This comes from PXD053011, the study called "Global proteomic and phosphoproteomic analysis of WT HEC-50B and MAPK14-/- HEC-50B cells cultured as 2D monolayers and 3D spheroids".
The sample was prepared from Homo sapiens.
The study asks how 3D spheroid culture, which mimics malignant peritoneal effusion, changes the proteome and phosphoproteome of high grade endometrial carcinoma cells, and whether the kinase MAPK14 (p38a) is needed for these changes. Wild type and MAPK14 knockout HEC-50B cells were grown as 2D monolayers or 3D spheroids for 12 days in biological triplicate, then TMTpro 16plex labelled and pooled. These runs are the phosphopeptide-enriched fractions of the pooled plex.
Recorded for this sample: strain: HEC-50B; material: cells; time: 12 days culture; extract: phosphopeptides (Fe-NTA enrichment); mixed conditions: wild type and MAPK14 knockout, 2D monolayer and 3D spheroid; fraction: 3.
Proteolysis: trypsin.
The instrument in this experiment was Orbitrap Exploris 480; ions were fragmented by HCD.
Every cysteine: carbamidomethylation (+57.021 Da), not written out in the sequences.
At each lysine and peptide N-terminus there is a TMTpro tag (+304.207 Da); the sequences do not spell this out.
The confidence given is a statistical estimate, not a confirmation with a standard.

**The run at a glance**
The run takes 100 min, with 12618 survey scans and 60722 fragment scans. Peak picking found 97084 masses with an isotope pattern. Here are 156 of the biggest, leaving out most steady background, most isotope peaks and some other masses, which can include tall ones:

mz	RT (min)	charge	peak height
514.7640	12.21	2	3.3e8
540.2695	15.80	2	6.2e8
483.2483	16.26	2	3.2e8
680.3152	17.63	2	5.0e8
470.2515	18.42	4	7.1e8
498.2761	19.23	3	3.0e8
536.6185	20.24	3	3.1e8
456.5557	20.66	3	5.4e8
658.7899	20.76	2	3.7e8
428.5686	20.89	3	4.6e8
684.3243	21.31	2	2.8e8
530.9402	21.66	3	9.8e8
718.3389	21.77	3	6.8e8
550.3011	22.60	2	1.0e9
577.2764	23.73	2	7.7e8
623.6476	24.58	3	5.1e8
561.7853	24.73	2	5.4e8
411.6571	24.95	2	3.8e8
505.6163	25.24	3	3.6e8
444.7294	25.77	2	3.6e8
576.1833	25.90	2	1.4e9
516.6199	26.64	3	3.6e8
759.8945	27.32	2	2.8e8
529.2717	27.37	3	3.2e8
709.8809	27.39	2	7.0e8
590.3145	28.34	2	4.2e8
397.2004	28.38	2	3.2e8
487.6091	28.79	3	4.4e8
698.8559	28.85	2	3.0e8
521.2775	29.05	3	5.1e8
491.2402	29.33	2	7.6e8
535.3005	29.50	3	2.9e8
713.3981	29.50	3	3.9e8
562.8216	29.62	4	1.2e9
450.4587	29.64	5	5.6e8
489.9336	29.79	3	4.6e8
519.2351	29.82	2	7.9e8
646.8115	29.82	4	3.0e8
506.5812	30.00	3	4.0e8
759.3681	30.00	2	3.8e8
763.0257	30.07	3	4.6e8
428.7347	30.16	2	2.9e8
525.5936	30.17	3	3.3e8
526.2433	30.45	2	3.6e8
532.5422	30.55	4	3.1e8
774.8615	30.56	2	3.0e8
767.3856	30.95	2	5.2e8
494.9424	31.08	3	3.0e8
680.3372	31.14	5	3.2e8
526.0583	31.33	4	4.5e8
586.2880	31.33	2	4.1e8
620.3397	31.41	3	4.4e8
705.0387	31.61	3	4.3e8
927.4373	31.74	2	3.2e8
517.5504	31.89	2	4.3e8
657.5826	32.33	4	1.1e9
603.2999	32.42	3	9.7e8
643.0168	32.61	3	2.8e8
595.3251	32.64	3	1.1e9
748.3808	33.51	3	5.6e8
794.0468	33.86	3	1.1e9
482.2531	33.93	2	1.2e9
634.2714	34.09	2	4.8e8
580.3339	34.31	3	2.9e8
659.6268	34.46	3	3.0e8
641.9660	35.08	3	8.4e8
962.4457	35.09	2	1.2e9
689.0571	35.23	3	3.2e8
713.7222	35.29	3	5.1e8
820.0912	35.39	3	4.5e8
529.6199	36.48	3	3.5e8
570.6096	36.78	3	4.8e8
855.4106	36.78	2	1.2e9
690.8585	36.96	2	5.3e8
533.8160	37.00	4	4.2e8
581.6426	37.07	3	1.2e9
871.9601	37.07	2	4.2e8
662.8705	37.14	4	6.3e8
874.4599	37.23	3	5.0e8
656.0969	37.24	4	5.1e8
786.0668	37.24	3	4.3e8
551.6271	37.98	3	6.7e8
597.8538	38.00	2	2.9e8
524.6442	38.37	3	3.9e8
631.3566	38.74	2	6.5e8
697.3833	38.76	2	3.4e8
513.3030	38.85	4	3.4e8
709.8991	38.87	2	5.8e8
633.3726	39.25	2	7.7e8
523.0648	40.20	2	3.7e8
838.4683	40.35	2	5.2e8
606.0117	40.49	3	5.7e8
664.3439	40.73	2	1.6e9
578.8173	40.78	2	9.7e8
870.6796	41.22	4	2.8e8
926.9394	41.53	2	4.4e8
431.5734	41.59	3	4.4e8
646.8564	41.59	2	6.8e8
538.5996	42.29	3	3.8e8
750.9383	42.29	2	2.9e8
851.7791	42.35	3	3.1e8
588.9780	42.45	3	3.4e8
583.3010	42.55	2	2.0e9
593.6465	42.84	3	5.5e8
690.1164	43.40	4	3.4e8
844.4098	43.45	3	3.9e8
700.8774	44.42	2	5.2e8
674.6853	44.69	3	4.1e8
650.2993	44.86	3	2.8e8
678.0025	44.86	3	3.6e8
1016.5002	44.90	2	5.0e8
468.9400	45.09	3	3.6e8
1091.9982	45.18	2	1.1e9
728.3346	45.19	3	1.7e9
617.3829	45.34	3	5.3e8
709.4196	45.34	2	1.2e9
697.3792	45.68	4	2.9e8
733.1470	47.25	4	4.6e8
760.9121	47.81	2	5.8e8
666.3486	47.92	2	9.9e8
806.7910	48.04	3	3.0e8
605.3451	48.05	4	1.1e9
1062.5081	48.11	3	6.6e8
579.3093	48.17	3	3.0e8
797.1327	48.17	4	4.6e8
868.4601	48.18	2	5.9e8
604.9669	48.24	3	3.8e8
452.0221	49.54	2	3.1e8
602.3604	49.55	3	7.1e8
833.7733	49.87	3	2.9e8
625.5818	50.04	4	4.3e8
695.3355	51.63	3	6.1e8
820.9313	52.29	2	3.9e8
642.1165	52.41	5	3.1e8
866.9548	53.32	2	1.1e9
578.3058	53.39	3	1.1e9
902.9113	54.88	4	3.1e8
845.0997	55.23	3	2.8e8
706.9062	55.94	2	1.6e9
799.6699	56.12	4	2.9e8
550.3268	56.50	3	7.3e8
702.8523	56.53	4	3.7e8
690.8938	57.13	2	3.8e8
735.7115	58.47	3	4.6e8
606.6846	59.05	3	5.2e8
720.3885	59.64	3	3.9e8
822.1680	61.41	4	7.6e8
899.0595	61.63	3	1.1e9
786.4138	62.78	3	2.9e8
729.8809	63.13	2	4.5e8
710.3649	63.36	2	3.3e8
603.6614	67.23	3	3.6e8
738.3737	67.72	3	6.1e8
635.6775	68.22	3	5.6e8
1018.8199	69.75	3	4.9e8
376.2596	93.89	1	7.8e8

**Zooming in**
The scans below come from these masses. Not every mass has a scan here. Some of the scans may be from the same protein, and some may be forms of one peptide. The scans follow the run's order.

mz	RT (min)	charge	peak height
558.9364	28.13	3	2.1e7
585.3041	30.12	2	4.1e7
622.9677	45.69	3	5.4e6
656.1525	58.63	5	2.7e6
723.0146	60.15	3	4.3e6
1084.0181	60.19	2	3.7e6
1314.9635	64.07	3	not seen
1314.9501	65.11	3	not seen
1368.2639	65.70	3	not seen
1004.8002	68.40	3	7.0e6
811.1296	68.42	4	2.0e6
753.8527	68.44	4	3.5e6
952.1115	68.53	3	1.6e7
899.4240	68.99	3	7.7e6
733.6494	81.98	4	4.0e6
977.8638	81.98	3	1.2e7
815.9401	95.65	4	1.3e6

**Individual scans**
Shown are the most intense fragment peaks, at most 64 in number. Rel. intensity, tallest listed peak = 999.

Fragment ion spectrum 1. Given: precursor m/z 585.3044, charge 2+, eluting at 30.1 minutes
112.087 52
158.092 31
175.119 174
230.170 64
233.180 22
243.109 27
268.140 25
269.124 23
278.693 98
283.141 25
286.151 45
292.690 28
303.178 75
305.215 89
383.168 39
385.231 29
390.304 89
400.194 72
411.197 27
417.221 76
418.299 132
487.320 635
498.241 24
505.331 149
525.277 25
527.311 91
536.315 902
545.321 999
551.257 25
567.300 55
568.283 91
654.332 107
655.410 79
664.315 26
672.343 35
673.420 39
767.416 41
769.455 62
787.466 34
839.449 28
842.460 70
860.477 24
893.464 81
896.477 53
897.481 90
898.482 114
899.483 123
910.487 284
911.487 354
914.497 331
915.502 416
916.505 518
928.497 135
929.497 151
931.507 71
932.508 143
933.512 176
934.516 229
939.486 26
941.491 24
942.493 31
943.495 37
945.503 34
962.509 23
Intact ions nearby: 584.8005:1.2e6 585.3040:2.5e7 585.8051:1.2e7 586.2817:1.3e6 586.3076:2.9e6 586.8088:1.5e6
Peptide matches:
#1 LS(+79.97)PANQR: 99%
From: Transcription intermediary factor 1-beta (TRIM28, Q13263)
Ions assigned:
m/z 112.09: R-NH3 immonium
m/z 158.09: y1-NH3
m/z 175.12: y1
m/z 283.14: int. PAN
m/z 286.15: y2-NH3
m/z 303.18: y2
m/z 305.22: cleaved tag
m/z 390.30: a1
m/z 400.19: y3-NH3
m/z 411.20: int. PANQ
m/z 417.22: y3
m/z 418.30: b1
m/z 487.32: b2-H3PO4
m/z 536.32: p-H3PO4^2+
m/z 568.28: y5-NH3
m/z 654.33: y6-H3PO4
m/z 655.41: b4-H3PO4
m/z 769.46: b5-H3PO4

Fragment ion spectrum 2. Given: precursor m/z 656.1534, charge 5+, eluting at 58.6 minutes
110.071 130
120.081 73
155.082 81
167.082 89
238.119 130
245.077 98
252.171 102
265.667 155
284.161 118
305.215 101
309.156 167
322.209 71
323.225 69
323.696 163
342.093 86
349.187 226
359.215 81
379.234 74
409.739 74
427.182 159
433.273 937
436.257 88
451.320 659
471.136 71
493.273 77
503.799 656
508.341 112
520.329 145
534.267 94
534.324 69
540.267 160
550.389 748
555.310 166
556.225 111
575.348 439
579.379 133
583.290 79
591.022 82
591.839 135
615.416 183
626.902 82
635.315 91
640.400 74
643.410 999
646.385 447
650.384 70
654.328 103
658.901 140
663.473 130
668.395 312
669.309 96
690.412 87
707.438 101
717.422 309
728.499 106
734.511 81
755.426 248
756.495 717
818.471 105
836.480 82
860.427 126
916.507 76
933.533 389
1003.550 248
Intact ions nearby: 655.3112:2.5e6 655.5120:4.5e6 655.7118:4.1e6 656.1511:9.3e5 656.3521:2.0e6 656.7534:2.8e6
Peptide matches:
#1 GAAAAATGQPGTAPAGT(+79.97)PGAPPLAGM(+15.99)AIVK: 60%
#2 GAAAAATGQPGT(+79.97)APAGTPGAPPLAGM(+15.99)AIVK: 30%
The peaks do not settle the modification site.
From: Transcription intermediary factor 1-beta (TRIM28, Q13263)
Ions assigned under the best match:
m/z 305.22: cleaved tag
m/z 379.23: int. APPL
m/z 433.27: b2
m/z 436.26: int. PPLAG
m/z 451.32: y1
m/z 550.39: y2
m/z 575.35: b4
m/z 583.29: int. PPLAGM(+15.99)
m/z 626.90: y10-CH4SO^2+
m/z 646.39: b5
m/z 650.38: y10-NH3^2+
m/z 658.90: y10^2+
m/z 663.47: y3
m/z 717.42: b6
m/z 734.51: y4
m/z 818.47: b7
m/z 1003.55: b9

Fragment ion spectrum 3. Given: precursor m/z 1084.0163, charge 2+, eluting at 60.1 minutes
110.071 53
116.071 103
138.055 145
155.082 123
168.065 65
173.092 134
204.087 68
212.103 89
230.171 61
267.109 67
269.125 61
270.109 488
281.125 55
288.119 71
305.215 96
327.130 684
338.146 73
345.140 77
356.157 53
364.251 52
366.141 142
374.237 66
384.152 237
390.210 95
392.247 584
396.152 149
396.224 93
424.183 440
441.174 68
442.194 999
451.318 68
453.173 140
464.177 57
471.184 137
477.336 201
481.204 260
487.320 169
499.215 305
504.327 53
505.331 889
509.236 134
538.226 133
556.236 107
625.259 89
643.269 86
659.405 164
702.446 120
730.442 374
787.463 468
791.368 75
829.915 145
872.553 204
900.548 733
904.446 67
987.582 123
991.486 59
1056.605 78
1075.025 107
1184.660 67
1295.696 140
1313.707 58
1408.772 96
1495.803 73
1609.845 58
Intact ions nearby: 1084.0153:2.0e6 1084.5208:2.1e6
Peptide matches:
#1 SLPGAGLSS(+79.97)QELSGGPGDGP: 95%
From: Transcription intermediary factor 1-beta (TRIM28, Q13263)
Ions assigned:
m/z 116.07: y1
m/z 155.08: y2-H2O
m/z 173.09: y2
m/z 212.10: int. GGP
m/z 269.13: int. GGPG
m/z 270.11: y3-H2O
m/z 288.12: y3
m/z 305.22: cleaved tag
m/z 327.13: y4-H2O
m/z 345.14: y4
m/z 364.25: a1
m/z 392.25: b1
m/z 396.22: int. PGAGL
m/z 424.18: y5-H2O
m/z 442.19: y5
m/z 477.34: a2
m/z 481.20: y6-H2O
m/z 487.32: b2-H2O
m/z 499.22: y6
m/z 505.33: b2
m/z 538.23: y7-H2O
m/z 556.24: y7
m/z 625.26: y8-H2O
m/z 643.27: y8
m/z 659.41: b4
m/z 702.45: a5
m/z 730.44: b5
m/z 787.46: b6
m/z 872.55: a7
m/z 900.55: b7
m/z 987.58: b8
m/z 1056.61: b9-H3PO4
m/z 1184.66: b10-H3PO4
m/z 1313.71: b11-H3PO4

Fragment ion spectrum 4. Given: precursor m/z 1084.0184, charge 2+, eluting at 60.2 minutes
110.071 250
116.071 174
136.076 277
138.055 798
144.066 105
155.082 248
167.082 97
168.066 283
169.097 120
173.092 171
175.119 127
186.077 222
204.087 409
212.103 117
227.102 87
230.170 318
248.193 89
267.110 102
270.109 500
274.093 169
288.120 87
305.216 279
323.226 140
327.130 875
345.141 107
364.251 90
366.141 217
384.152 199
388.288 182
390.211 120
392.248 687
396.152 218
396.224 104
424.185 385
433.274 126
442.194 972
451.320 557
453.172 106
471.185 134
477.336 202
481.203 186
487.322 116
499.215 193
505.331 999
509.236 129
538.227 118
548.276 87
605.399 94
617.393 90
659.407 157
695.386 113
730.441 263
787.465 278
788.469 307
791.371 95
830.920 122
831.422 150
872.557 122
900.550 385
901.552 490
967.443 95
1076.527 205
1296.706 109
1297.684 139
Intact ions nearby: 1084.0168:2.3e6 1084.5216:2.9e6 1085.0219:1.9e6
Peptide matches:
#1 SLPGAGLSS(+79.97)QELSGGPGDGP: 45%
#2 SLPGAGLS(+79.97)SQELSGGPGDGP: 45%
#3 SLPGAGLSSQELS(+79.97)GGPGDGP: 10%
The peaks do not settle the modification site.
From: Transcription intermediary factor 1-beta (TRIM28, Q13263)
Ions assigned under the best match:
m/z 116.07: y1
m/z 155.08: y2-H2O
m/z 173.09: y2
m/z 212.10: int. GGP
m/z 270.11: y3-H2O
m/z 288.12: y3
m/z 305.22: cleaved tag
m/z 327.13: y4-H2O
m/z 345.14: y4
m/z 364.25: a1
m/z 392.25: b1
m/z 396.22: int. PGAGL
m/z 424.19: y5-H2O
m/z 442.19: y5
m/z 477.34: a2
m/z 481.20: y6-H2O
m/z 487.32: b2-H2O
m/z 499.22: y6
m/z 505.33: b2
m/z 538.23: y7-H2O
m/z 659.41: b4
m/z 730.44: b5
m/z 787.47: b6
m/z 872.56: a7
m/z 900.55: b7

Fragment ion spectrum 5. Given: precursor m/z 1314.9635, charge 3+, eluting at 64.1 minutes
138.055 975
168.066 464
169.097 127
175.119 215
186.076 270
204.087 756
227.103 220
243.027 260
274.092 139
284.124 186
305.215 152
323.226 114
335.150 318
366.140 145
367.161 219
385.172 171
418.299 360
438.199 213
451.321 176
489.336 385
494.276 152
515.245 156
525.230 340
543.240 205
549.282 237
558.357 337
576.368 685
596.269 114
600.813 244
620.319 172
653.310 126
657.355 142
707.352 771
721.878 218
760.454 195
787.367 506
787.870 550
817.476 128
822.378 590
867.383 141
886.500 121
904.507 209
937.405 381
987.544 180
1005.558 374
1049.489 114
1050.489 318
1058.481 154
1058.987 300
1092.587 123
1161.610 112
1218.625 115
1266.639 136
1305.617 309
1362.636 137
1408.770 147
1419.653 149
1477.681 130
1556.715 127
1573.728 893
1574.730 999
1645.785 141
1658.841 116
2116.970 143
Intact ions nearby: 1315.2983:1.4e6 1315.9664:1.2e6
Peptide matches:
#1 LASPSGSTSS(+79.97)GLEVVAPEGTSAPGGGPGTLDDSATICR: 85%
#2 LASPSGSTSSGLEVVAPEGTS(+79.97)APGGGPGTLDDSATICR: 5%
The peaks do not settle the modification site.
From: Transcription intermediary factor 1-beta (TRIM28, Q13263)
Ions assigned under the best match:
m/z 169.10: int. AP
m/z 175.12: y1
m/z 227.10: int. PE
m/z 284.12: int. PEG
m/z 305.22: cleaved tag
m/z 335.15: y2
m/z 385.17: int. PEGT
m/z 418.30: b1
m/z 489.34: b2
m/z 543.24: int. PEGTSA
m/z 549.28: y4
m/z 558.36: b3-H2O
m/z 576.37: b3
m/z 596.27: y11-NH3^2+
m/z 620.32: y5
m/z 653.31: y12^2+
m/z 707.35: y6
m/z 760.45: b5
m/z 787.37: y16^2+
m/z 787.87: y16^2+ isotope
m/z 817.48: b6
m/z 822.38: y7
m/z 886.50: b7-H2O
m/z 904.51: b7
m/z 937.41: y8
m/z 987.54: b8-H2O
m/z 1005.56: b8
m/z 1049.49: y22-H2O^2+
m/z 1050.49: y9
m/z 1058.48: y22^2+
m/z 1058.99: y22^2+ isotope
m/z 1092.59: b9
m/z 1161.61: b10-H3PO4
m/z 1218.63: b11-H3PO4
m/z 1305.62: y12
m/z 1362.64: y13
m/z 1419.65: y14
m/z 1556.72: y16-NH3
m/z 1573.73: y16
m/z 1574.73: y16 isotope

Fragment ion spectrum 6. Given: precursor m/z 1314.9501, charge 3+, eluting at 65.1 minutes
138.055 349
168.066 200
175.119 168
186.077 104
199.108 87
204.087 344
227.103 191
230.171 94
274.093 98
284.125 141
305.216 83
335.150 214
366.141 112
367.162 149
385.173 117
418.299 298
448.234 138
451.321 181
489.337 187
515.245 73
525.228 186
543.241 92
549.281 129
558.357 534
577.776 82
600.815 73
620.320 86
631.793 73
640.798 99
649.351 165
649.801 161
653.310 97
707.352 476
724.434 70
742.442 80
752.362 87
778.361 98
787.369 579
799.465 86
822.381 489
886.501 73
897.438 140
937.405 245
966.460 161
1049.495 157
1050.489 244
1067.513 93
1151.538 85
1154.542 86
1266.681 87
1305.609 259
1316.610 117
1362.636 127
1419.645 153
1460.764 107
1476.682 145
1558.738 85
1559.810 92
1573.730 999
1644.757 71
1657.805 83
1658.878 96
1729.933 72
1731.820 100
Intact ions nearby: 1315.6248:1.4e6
The same precursor as scan 5. A modification may sit on another residue here, which would move the fragments between the two sites. Recurring here: scan 5's y8, y9, y12, y12^2+, y13, y14, y16 and y16^2+.
Peptide matches:
#1 LAS(+79.97)PSGSTSSGLEVVAPEGTSAPGGGPGTLDDSATICR: 90%
From: Transcription intermediary factor 1-beta (TRIM28, Q13263)
Ions assigned:
m/z 175.12: y1
m/z 199.11: int. PE-CO
m/z 227.10: int. PE
m/z 284.13: int. PEG
m/z 305.22: cleaved tag
m/z 335.15: y2
m/z 385.17: int. PEGT
m/z 418.30: b1
m/z 448.23: y3
m/z 489.34: b2
m/z 543.24: int. PEGTSA
m/z 549.28: y4
m/z 558.36: b3-H3PO4
m/z 620.32: y5
m/z 653.31: y12^2+
m/z 707.35: y6
m/z 742.44: b5-H3PO4
m/z 778.36: y16-H2O^2+
m/z 787.37: y16^2+
m/z 799.47: b6-H3PO4
m/z 822.38: y7
m/z 886.50: b7-H3PO4
m/z 897.44: b6
m/z 937.41: y8
m/z 966.46: b7-H2O
m/z 1050.49: y9
m/z 1067.51: b8-H2O
m/z 1151.54: y10
m/z 1154.54: b9-H2O
m/z 1305.61: y12
m/z 1316.61: b11
m/z 1362.64: y13
m/z 1419.65: y14
m/z 1460.76: b13-H3PO4
m/z 1476.68: y15
m/z 1558.74: b13
m/z 1573.73: y16
m/z 1644.76: y17
m/z 1657.81: b14
m/z 1729.93: b16-H3PO4

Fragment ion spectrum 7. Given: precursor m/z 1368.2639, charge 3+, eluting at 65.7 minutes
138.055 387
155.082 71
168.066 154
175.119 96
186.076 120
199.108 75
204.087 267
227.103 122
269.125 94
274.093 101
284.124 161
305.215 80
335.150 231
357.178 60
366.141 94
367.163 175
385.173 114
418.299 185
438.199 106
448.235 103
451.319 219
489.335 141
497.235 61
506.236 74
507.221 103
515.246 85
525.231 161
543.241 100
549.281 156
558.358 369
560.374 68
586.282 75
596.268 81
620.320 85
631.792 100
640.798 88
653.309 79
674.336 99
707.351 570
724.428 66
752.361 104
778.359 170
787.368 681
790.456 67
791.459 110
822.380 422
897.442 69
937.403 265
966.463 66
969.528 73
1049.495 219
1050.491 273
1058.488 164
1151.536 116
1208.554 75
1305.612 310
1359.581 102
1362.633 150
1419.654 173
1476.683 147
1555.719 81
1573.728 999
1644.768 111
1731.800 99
Peptide matches:
#1 LAS(+79.97)PSGS(+79.97)TSS(+79.97)GLEVVAPEGTSAPGGGPGTLDDSATICR: 35%
#2 LAS(+79.97)PSGS(+79.97)TS(+79.97)SGLEVVAPEGTSAPGGGPGTLDDSATICR: 30%
#3 LAS(+79.97)PSGS(+79.97)T(+79.97)SSGLEVVAPEGTSAPGGGPGTLDDSATICR: 15%
#4 LAS(+79.97)PSGST(+79.97)SS(+79.97)GLEVVAPEGTSAPGGGPGTLDDSATICR: 5%
The peaks do not settle the modification site.
From: Transcription intermediary factor 1-beta (TRIM28, Q13263)
Ions assigned under the best match:
m/z 155.08: int. PG
m/z 175.12: y1
m/z 199.11: int. PE-CO
m/z 227.10: int. PE
m/z 269.13: int. PGGG
m/z 284.12: int. PEG
m/z 305.22: cleaved tag
m/z 335.15: y2
m/z 357.18: int. TSAP
m/z 385.17: int. PEGT
m/z 418.30: b1
m/z 448.24: y3
m/z 489.34: b2
m/z 543.24: int. PEGTSA
m/z 549.28: y4
m/z 558.36: b3-H3PO4
m/z 596.27: y11-NH3^2+
m/z 620.32: y5
m/z 653.31: y12^2+
m/z 707.35: y6
m/z 778.36: y16-H2O^2+
m/z 787.37: y16^2+
m/z 822.38: y7
m/z 897.44: b6
m/z 937.40: y8
m/z 966.46: b7-H3PO4
m/z 1050.49: y9
m/z 1058.49: y22^2+
m/z 1151.54: y10
m/z 1208.55: y11
m/z 1305.61: y12
m/z 1362.63: y13
m/z 1419.65: y14
m/z 1476.68: y15
m/z 1555.72: y16-H2O
m/z 1573.73: y16
m/z 1644.77: y17
m/z 1731.80: y18

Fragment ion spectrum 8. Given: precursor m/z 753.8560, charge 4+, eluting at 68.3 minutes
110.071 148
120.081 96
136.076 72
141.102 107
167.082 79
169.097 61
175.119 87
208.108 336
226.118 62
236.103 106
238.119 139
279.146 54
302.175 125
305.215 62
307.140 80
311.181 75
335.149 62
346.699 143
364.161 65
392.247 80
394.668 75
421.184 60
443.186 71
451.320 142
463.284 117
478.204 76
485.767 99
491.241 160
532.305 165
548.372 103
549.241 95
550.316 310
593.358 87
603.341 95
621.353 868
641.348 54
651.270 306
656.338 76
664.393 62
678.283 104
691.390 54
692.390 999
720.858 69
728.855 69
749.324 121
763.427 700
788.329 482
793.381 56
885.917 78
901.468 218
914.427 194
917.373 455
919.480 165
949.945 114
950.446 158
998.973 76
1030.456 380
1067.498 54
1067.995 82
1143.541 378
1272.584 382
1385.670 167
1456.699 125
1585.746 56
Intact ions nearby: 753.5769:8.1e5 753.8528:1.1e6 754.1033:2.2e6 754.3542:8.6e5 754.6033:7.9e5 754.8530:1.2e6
Peptide matches:
#1 SASAAASS(+79.97)PAGGGAEALELLEHCGVCR: 85%
#2 SASAAAS(+79.97)SPAGGGAEALELLEHCGVCR: 10%
The peaks do not settle the modification site.
From: Transcription intermediary factor 1-beta (TRIM28, Q13263)
Ions assigned under the best match:
m/z 110.07: H immonium
m/z 141.10: int. PA-CO
m/z 169.10: int. PA
m/z 175.12: y1
m/z 226.12: int. PAG
m/z 305.22: cleaved tag
m/z 335.15: y2
m/z 392.25: b1
m/z 394.67: y6^2+
m/z 463.28: b2
m/z 491.24: y4
m/z 532.31: b3-H2O
m/z 550.32: b3
m/z 593.36: a4
m/z 603.34: b4-H2O
m/z 621.35: b4
m/z 651.27: y5
m/z 664.39: a5
m/z 692.39: b5
m/z 728.86: y12^2+
m/z 763.43: b6
m/z 788.33: y6
m/z 793.38: y13^2+
m/z 885.92: y16^2+
m/z 914.43: y17^2+
m/z 917.37: y7
m/z 919.48: b8-H3PO4
m/z 949.95: y18^2+
m/z 950.45: y18^2+ isotope
m/z 1030.46: y8
m/z 1143.54: y9
m/z 1272.58: y10
m/z 1385.67: y11
m/z 1456.70: y12
m/z 1585.75: y13

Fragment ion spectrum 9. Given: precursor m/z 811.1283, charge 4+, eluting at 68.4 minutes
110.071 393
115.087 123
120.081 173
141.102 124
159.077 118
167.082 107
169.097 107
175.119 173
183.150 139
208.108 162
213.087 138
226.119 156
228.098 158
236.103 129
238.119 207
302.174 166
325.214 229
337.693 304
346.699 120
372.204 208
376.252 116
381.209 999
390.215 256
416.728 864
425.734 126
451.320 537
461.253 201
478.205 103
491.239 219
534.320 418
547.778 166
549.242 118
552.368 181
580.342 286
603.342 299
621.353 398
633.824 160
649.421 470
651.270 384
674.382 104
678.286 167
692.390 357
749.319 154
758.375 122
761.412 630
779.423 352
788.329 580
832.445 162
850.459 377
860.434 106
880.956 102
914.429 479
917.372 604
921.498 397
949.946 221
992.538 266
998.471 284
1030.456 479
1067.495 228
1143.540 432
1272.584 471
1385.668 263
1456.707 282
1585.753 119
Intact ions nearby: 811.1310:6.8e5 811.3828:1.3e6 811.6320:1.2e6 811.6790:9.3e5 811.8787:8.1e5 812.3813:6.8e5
Compared with scan 8, the neutral mass is about 229.09 Da heavier. The two peak together, so the shorter may have broken off the longer in the ion source. Recurring here: scan 8's y8, y9, y10, y11, y12, y13, y17^2+ and y18^2+. Shifted by that mass: scan 8's b3 to 779.42 (b6 here), b4 to 850.46 (b7 here), b5 to 921.50 (b8 here), b6 to 992.54 (b9 here).
Peptide matches:
#1 ASASASAAASS(+79.97)PAGGGAEALELLEHCGVCR: 85%
#2 ASASASAAAS(+79.97)SPAGGGAEALELLEHCGVCR: 10%
The peaks do not settle the modification site.
From: Transcription intermediary factor 1-beta (TRIM28, Q13263)
Ions assigned under the best match:
m/z 110.07: H immonium
m/z 141.10: int. PA-CO
m/z 159.08: int. SA
m/z 169.10: int. PA
m/z 175.12: y1
m/z 226.12: int. PAG
m/z 376.25: b1
m/z 491.24: y4
m/z 534.32: b3
m/z 603.34: b4-H2O
m/z 621.35: b4
m/z 651.27: y5
m/z 674.38: b5-H2O
m/z 692.39: b5
m/z 761.41: b6-H2O
m/z 779.42: b6
m/z 788.33: y6
m/z 832.45: b7-H2O
m/z 850.46: b7
m/z 914.43: y17^2+
m/z 917.37: y7
m/z 921.50: b8
m/z 949.95: y18^2+
m/z 992.54: b9
m/z 998.47: y19^2+
m/z 1030.46: y8
m/z 1143.54: y9
m/z 1272.58: y10
m/z 1385.67: y11
m/z 1456.71: y12
m/z 1585.75: y13

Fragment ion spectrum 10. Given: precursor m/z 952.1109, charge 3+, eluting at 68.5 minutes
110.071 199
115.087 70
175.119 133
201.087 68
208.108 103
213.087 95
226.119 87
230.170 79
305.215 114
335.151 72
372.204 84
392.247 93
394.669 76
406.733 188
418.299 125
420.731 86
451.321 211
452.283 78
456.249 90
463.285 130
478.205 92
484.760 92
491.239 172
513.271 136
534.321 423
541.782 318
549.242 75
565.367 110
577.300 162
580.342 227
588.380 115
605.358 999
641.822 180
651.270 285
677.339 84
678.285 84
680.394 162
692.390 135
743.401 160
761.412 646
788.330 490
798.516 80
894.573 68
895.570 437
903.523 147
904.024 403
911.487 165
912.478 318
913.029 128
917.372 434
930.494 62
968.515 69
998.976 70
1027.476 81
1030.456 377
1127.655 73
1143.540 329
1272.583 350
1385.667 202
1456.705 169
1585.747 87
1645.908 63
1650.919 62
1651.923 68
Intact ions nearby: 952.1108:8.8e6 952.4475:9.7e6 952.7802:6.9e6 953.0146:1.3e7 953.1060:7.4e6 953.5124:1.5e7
Against scan 8, this peptide measures about 158.08 Da lighter. The peaks in common include that scan's y6^2+, y7, y8, y9, y10, y11, y12 and y13.
Peptide matches:
#1 SAAASS(+79.97)PAGGGAEALELLEHCGVCR: 99%
From: Transcription intermediary factor 1-beta (TRIM28, Q13263)
Ions assigned:
m/z 110.07: H immonium
m/z 175.12: y1
m/z 201.09: int. AE
m/z 226.12: int. PAG
m/z 305.22: cleaved tag
m/z 335.15: y2
m/z 392.25: b1
m/z 394.67: y6^2+
m/z 463.29: b2
m/z 491.24: y4
m/z 534.32: b3
m/z 605.36: b4
m/z 651.27: y5
m/z 692.39: b5
m/z 761.41: b6-H3PO4
m/z 788.33: y6
m/z 917.37: y7
m/z 1027.48: b8
m/z 1030.46: y8
m/z 1143.54: y9
m/z 1272.58: y10
m/z 1385.67: y11
m/z 1456.71: y12
m/z 1585.75: y13

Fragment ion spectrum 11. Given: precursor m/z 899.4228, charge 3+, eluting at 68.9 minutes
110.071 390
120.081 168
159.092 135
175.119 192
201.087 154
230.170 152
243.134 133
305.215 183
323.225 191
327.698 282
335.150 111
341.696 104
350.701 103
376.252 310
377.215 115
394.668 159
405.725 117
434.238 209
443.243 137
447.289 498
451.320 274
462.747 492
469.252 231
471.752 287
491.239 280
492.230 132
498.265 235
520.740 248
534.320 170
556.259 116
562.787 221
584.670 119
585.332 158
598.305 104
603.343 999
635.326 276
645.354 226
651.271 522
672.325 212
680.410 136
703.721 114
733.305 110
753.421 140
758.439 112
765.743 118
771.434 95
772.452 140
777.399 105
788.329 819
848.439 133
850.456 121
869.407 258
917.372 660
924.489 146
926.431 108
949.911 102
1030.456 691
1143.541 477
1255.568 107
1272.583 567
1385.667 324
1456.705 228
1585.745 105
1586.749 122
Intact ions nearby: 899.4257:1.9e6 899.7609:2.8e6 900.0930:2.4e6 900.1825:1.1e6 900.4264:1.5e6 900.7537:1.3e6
Compared with scan 10, this peptide measures about 158.06 Da lighter. Recurring here: that scan's y6^2+, y7, y8, y9, y10, y11, y12 and y13. Shifted by that mass: scan 10's b3 to 376.25 (b1 here), b4 to 447.29 (b2 here), b5 to 534.32 (b3 here), b8 to 869.41 (b6 here).
Peptide matches:
#1 AASS(+79.97)PAGGGAEALELLEHCGVCR: 99%
From: Transcription intermediary factor 1-beta (TRIM28, Q13263)
Ions assigned:
m/z 110.07: H immonium
m/z 175.12: y1
m/z 201.09: int. AE
m/z 243.13: int. LE
m/z 305.22: cleaved tag
m/z 335.15: y2
m/z 376.25: b1
m/z 394.67: y6^2+
m/z 447.29: b2
m/z 491.24: y4
m/z 534.32: b3
m/z 603.34: b4-H3PO4
m/z 651.27: y5
m/z 771.43: b6-H3PO4
m/z 788.33: y6
m/z 869.41: b6
m/z 917.37: y7
m/z 926.43: b7
m/z 1030.46: y8
m/z 1143.54: y9
m/z 1272.58: y10
m/z 1385.67: y11
m/z 1456.71: y12
m/z 1585.75: y13
m/z 1586.75: y13 isotope

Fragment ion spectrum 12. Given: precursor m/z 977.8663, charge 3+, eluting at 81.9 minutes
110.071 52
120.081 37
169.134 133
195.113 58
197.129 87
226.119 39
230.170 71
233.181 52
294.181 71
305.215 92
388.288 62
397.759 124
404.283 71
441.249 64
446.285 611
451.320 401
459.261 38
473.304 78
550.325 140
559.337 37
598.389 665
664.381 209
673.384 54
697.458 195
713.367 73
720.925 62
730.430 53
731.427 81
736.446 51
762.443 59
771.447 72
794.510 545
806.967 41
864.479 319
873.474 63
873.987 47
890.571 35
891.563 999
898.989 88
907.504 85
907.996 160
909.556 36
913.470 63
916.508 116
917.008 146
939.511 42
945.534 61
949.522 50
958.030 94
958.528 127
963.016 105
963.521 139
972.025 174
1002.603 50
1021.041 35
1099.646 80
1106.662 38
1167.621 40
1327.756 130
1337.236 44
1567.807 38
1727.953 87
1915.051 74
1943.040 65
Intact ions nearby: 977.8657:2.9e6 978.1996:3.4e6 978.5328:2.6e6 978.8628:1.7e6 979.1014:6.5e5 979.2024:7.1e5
Peptide matches:
#1 VS(+79.97)LERLDLDLTADSQPPVFK: 99%
From: Transcription intermediary factor 1-beta (TRIM28, Q13263)
Ions assigned:
m/z 120.08: F immonium
m/z 169.13: int. PV-CO
m/z 195.11: int. PP
m/z 197.13: int. PV
m/z 226.12: int. QP
m/z 294.18: int. PPV
m/z 305.22: cleaved tag
m/z 397.76: y4^2+
m/z 404.28: b1
m/z 441.25: int. PPVF
m/z 446.29: y5^2+
m/z 451.32: y1
m/z 473.30: b2-H3PO4
m/z 550.33: b7-H3PO4^2+
m/z 598.39: y2
m/z 664.38: b9-H3PO4^2+
m/z 697.46: y3
m/z 713.37: b9^2+
m/z 720.93: b10-H3PO4^2+
m/z 771.45: b11-H3PO4^2+
m/z 794.51: y4
m/z 806.97: b12-H3PO4^2+
m/z 864.48: b13-H3PO4^2+
m/z 891.56: y5
m/z 908.00: b14-H3PO4^2+
m/z 913.47: b13^2+
m/z 972.03: b15-H3PO4^2+
m/z 1002.60: y6-NH3
m/z 1099.65: b7-H3PO4
m/z 1106.66: y7
m/z 1327.76: b9-H3PO4
m/z 1727.95: b13-H3PO4
m/z 1943.04: b15-H3PO4

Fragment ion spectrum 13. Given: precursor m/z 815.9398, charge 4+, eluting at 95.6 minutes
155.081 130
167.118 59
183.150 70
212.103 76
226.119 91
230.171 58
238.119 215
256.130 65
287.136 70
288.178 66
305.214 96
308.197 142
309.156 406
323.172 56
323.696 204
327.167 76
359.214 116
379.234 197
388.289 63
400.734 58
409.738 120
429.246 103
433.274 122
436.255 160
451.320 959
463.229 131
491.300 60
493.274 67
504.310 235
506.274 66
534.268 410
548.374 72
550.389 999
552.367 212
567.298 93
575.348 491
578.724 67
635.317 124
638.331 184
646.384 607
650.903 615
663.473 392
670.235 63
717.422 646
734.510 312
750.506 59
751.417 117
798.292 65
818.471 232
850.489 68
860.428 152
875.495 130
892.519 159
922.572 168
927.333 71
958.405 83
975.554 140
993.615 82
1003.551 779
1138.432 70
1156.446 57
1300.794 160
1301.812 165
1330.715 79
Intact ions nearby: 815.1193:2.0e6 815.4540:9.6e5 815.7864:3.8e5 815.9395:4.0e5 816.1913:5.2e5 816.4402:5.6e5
Peptide matches:
#1 GAAAAATGQPGTAPAGT(+79.97)PGAPPLAGMAIVK: 65%
#2 GAAAAATGQPGT(+79.97)APAGTPGAPPLAGMAIVK: 35%
The peaks do not settle the modification site.
From: Transcription intermediary factor 1-beta (TRIM28, Q13263)
Ions assigned under the best match:
m/z 155.08: int. PG
m/z 226.12: int. QP
m/z 238.12: int. PGT-H2O
m/z 256.13: int. PGT
m/z 287.14: int. TGQ
m/z 305.21: cleaved tag
m/z 308.20: int. PPL
m/z 323.17: int. PGAP
m/z 327.17: int. PGTA
m/z 379.23: int. APPL
m/z 433.27: b2
m/z 436.26: int. PPLAG
m/z 451.32: y1
m/z 504.31: b3
m/z 550.39: y2
m/z 567.30: int. PPLAGM
m/z 575.35: b4
m/z 646.38: b5
m/z 650.90: y10^2+
m/z 663.47: y3
m/z 717.42: b6
m/z 734.51: y4
m/z 818.47: b7
m/z 875.50: b8
m/z 922.57: y6
m/z 975.55: a9
m/z 993.62: y7
m/z 1003.55: b9
m/z 1300.79: y10

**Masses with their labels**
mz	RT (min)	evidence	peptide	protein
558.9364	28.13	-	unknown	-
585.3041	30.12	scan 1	LS(+79.97)PANQR	TRIM28
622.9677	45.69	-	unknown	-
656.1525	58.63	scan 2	GAAAAATGQPGTAPAGT(+79.97)PGAPPLAGM(+15.99)AIVK (site uncertain)	TRIM28
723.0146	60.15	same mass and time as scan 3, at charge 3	SLPGAGLSS(+79.97)QELSGGPGDGP	TRIM28
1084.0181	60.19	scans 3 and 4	SLPGAGLSS(+79.97)QELSGGPGDGP	TRIM28
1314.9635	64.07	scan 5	LASPSGSTSS(+79.97)GLEVVAPEGTSAPGGGPGTLDDSATICR (site uncertain)	TRIM28
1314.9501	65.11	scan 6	LAS(+79.97)PSGSTSSGLEVVAPEGTSAPGGGPGTLDDSATICR	TRIM28
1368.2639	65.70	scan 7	LAS(+79.97)PSGS(+79.97)TSS(+79.97)GLEVVAPEGTSAPGGGPGTLDDSATICR (site uncertain)	TRIM28
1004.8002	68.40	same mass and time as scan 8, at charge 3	SASAAASS(+79.97)PAGGGAEALELLEHCGVCR (site uncertain)	TRIM28
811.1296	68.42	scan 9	ASASASAAASS(+79.97)PAGGGAEALELLEHCGVCR (site uncertain)	TRIM28
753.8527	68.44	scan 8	SASAAASS(+79.97)PAGGGAEALELLEHCGVCR (site uncertain)	TRIM28
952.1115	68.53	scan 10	SAAASS(+79.97)PAGGGAEALELLEHCGVCR	TRIM28
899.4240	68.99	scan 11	AASS(+79.97)PAGGGAEALELLEHCGVCR	TRIM28
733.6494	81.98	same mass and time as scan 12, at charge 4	VS(+79.97)LERLDLDLTADSQPPVFK	TRIM28
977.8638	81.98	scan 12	VS(+79.97)LERLDLDLTADSQPPVFK	TRIM28
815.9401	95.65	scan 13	GAAAAATGQPGTAPAGT(+79.97)PGAPPLAGMAIVK (site uncertain)	TRIM28

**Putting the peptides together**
- Scans 1, 2, 3, 4, 5, 6, 7, 8, 9, 10, 11, 12 and 13: 9 peptides of Transcription intermediary factor 1-beta (TRIM28, Q13263). These scans cover residues 40-69, 488-507, 525-554, 592-629, 696-702 and 816-835 of its 835 residues.